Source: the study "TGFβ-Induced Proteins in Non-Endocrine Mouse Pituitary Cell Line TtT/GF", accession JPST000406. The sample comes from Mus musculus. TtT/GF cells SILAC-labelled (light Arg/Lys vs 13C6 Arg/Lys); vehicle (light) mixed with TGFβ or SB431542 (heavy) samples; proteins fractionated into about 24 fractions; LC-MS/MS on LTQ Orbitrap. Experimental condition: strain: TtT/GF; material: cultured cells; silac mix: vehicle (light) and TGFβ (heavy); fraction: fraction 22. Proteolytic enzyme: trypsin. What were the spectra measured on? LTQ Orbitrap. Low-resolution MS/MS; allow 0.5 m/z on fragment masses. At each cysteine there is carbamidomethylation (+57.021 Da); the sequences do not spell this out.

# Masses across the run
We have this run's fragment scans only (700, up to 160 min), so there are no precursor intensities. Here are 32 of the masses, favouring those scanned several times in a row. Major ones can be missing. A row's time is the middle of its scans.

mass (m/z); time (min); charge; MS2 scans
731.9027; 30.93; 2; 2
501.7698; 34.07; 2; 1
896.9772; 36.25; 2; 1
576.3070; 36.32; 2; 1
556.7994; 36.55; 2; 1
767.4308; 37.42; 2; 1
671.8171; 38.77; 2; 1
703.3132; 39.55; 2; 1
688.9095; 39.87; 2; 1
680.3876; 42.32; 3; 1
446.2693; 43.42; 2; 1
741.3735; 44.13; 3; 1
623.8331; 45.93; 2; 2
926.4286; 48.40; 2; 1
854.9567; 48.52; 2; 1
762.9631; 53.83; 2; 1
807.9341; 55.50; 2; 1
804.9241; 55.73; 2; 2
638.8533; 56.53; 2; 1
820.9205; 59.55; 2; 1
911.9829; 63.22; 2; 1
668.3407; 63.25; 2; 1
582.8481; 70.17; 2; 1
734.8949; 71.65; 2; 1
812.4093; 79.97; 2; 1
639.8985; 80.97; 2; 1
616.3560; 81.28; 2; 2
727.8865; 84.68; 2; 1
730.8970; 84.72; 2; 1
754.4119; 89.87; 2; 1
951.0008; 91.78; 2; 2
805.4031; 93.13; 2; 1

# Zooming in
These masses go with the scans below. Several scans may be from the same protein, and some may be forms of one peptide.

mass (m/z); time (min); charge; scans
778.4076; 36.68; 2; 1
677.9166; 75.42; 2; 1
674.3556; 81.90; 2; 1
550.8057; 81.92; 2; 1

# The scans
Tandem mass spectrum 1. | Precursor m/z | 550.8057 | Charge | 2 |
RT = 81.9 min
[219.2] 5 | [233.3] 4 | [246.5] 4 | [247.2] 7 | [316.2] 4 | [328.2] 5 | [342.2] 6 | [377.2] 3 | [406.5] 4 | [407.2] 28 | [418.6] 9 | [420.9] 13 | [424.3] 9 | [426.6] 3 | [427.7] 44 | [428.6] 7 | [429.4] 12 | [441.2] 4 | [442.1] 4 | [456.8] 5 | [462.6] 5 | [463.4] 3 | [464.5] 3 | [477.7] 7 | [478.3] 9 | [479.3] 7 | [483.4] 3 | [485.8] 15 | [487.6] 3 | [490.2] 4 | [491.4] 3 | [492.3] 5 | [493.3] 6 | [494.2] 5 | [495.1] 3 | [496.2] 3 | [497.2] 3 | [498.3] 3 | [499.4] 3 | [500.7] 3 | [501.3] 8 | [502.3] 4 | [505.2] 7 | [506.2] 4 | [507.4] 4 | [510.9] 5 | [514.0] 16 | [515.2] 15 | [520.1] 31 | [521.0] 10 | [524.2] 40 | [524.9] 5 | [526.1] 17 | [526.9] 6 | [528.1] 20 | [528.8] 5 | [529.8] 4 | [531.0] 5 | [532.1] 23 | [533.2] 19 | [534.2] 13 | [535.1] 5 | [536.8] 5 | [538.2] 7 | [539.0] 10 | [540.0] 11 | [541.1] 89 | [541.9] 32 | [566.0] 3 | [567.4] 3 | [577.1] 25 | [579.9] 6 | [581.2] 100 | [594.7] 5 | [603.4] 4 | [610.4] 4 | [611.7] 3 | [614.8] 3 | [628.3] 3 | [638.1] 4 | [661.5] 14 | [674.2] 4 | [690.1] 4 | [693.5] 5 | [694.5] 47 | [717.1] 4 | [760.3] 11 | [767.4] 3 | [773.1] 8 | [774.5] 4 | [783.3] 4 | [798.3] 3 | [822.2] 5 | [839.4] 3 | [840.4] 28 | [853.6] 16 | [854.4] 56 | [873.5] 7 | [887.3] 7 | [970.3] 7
Assigned peaks: 328.2: y2; 524.2: y4; 581.2: y5; 694.5: y6; 854.4: y7; 427.7: y7^2; 247.2: b2; 407.2: b3; 520.1: b4; 577.1: b5; 674.2: b6; 773.1: b7; 521.0: b4 isotope
Peptide: VFCIGPVFR[Label:13C(6)] (prob. 99%)
Source protein: Aspartate--tRNA ligase, cytoplasmic (Dars1, Q922B2)

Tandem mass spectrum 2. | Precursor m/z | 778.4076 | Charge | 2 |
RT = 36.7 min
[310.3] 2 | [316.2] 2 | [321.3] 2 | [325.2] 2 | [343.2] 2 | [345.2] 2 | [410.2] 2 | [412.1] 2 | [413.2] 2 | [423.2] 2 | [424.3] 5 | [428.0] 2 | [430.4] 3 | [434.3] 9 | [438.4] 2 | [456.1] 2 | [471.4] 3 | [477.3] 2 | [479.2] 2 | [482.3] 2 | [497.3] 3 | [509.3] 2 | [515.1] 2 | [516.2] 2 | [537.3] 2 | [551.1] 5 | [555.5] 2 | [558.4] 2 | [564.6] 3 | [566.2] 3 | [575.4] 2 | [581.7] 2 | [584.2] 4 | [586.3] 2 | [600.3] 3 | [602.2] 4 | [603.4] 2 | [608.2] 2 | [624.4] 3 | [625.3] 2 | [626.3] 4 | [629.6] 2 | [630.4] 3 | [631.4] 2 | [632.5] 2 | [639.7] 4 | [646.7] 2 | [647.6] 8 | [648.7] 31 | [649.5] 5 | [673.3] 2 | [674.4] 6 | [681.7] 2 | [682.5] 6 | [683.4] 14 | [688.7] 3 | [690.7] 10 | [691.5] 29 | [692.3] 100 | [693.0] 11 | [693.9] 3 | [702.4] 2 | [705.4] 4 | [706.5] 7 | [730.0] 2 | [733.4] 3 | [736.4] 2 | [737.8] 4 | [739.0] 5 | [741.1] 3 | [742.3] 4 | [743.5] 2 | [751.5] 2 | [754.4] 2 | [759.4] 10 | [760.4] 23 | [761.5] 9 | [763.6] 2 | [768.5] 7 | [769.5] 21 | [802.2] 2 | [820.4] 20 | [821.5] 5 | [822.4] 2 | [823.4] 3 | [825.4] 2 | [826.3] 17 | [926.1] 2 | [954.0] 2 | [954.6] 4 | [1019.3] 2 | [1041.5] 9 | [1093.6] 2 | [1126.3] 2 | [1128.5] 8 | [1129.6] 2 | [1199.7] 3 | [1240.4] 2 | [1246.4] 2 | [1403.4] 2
Assigned peaks: nothing assigned
Peptide: no confident match

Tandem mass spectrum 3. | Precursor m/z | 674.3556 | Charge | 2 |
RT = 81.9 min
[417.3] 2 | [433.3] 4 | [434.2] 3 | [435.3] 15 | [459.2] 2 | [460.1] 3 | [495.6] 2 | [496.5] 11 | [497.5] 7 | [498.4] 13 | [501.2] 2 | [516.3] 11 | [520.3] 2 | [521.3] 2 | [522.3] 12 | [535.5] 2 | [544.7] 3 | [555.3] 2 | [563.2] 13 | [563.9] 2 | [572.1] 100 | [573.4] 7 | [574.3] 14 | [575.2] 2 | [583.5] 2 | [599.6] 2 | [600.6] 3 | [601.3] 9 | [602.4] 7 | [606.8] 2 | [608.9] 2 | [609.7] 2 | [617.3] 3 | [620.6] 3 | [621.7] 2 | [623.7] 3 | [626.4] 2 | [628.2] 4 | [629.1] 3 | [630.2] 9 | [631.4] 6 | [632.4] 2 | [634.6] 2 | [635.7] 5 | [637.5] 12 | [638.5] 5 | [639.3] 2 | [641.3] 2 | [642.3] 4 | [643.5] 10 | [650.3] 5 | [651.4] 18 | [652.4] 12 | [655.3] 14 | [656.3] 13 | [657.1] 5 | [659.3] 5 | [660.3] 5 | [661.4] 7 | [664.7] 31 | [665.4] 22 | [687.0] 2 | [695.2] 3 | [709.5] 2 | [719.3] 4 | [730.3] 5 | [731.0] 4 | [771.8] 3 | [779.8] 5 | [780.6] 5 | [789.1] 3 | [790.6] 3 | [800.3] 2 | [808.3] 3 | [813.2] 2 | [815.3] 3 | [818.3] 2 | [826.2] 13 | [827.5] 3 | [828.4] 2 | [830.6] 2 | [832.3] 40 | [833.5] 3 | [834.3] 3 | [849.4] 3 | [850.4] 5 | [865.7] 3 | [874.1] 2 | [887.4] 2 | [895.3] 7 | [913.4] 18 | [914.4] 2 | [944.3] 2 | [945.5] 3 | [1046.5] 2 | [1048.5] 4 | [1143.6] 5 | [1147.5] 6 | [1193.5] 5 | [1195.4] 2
Assigned peaks: 435.3: y4; 522.3: y5; 832.3: y7; 945.5: y8; 1046.5: y9; 1143.6: y10; 572.1: y10^2; 516.3: b5; 826.2: b7; 913.4: b8; 1195.4: b11; 563.2: y10-H2O^2; 498.4: b5-H2O; 808.3: b7-H2O; 651.4: y6-H2O or a6; 665.4: precursor-H2O^2; 833.5: y7 isotope; 914.4: b8 isotope
Peptide: GFPTIYFSPANK[Label:13C(6)] (prob. 99%)
Source protein: Protein disulfide-isomerase A3 (Pdia3, P27773)

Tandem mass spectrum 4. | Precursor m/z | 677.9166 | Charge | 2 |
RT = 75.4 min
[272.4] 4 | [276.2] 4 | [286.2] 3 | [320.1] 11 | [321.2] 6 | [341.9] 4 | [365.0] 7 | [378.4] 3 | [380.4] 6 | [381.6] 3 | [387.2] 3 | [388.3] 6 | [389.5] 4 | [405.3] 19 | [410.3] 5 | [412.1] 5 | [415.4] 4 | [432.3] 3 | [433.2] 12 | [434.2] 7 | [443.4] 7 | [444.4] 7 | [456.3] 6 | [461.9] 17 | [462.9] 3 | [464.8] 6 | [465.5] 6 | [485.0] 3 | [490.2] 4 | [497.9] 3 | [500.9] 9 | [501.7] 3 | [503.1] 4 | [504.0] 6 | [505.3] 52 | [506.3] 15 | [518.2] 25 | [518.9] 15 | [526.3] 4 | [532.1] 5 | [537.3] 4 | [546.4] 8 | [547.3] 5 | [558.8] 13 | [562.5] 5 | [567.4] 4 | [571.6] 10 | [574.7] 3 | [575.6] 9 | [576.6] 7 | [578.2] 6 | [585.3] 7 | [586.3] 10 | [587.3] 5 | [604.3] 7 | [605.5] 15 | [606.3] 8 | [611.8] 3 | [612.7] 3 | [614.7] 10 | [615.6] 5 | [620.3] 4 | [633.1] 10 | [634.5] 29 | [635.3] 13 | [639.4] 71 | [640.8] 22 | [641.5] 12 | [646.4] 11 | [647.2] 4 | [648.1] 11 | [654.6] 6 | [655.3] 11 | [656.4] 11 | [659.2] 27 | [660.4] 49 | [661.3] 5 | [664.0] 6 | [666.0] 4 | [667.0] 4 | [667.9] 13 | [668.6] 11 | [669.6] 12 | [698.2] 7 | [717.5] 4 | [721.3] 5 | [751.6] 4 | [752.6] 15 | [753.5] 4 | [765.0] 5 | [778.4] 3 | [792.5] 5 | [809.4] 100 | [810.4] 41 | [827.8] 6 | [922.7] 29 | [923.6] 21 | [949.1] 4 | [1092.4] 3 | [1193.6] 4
Assigned peaks: 505.3: y4; 639.4: y5; 752.6: y6; 809.4: y7; 922.7: y8; 461.9: y8^2; 320.1: b3; 433.2: b4; 792.5: y7-NH3; 585.3: b6-H2O; 405.3: y7^2 or a4; 506.3: y4 isotope; 753.5: y6 isotope; 810.4: y7 isotope; 923.6: y8 isotope
Peptide: GFDILGIK[Label:13C(6)]PVQR[Label:13C(6)] (prob. 99%)
Source protein: Arginine--tRNA ligase, cytoplasmic (Rars1, Q9D0I9)

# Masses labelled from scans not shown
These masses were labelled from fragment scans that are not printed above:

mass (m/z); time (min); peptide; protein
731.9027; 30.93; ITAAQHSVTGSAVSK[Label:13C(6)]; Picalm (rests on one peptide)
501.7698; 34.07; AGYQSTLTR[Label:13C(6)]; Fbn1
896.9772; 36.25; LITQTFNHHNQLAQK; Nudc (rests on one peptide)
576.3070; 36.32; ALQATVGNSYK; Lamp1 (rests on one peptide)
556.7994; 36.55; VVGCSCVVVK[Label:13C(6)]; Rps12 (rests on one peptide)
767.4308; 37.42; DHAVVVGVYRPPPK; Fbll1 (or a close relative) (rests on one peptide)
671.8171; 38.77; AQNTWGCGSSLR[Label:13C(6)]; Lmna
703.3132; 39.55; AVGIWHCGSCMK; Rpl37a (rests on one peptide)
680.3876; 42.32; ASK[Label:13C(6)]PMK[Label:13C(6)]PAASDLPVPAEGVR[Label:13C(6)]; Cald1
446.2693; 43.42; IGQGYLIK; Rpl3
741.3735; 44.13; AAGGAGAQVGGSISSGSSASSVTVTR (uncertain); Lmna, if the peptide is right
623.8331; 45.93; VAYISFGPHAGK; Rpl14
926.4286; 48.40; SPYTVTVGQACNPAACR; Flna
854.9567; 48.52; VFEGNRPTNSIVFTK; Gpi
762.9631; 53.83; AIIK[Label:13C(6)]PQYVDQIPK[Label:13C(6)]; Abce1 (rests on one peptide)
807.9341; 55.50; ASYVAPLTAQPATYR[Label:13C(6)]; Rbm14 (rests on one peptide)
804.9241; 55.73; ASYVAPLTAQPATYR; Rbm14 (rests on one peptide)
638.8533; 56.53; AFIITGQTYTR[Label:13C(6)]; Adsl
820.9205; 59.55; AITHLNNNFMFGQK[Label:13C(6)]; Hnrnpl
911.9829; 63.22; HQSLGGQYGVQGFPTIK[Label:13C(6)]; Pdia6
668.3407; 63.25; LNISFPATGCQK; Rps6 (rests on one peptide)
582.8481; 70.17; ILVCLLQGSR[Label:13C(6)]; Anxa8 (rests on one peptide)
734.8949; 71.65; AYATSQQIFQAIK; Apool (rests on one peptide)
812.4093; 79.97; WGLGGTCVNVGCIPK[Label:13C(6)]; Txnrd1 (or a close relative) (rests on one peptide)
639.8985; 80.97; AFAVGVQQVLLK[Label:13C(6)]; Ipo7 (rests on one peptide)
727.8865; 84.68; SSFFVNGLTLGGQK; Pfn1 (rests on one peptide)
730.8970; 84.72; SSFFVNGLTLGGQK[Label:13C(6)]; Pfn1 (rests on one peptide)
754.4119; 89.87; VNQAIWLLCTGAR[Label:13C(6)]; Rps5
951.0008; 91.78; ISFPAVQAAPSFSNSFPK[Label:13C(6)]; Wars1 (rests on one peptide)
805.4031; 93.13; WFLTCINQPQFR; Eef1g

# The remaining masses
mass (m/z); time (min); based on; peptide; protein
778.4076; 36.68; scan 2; not assigned; -
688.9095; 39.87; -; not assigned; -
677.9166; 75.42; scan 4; GFDILGIK[Label:13C(6)]PVQR[Label:13C(6)]; Rars1
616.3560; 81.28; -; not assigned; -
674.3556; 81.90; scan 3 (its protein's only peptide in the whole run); GFPTIYFSPANK[Label:13C(6)]; Pdia3 (rests on one peptide)
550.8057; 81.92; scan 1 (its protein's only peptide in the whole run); VFCIGPVFR[Label:13C(6)]; Dars1 (rests on one peptide)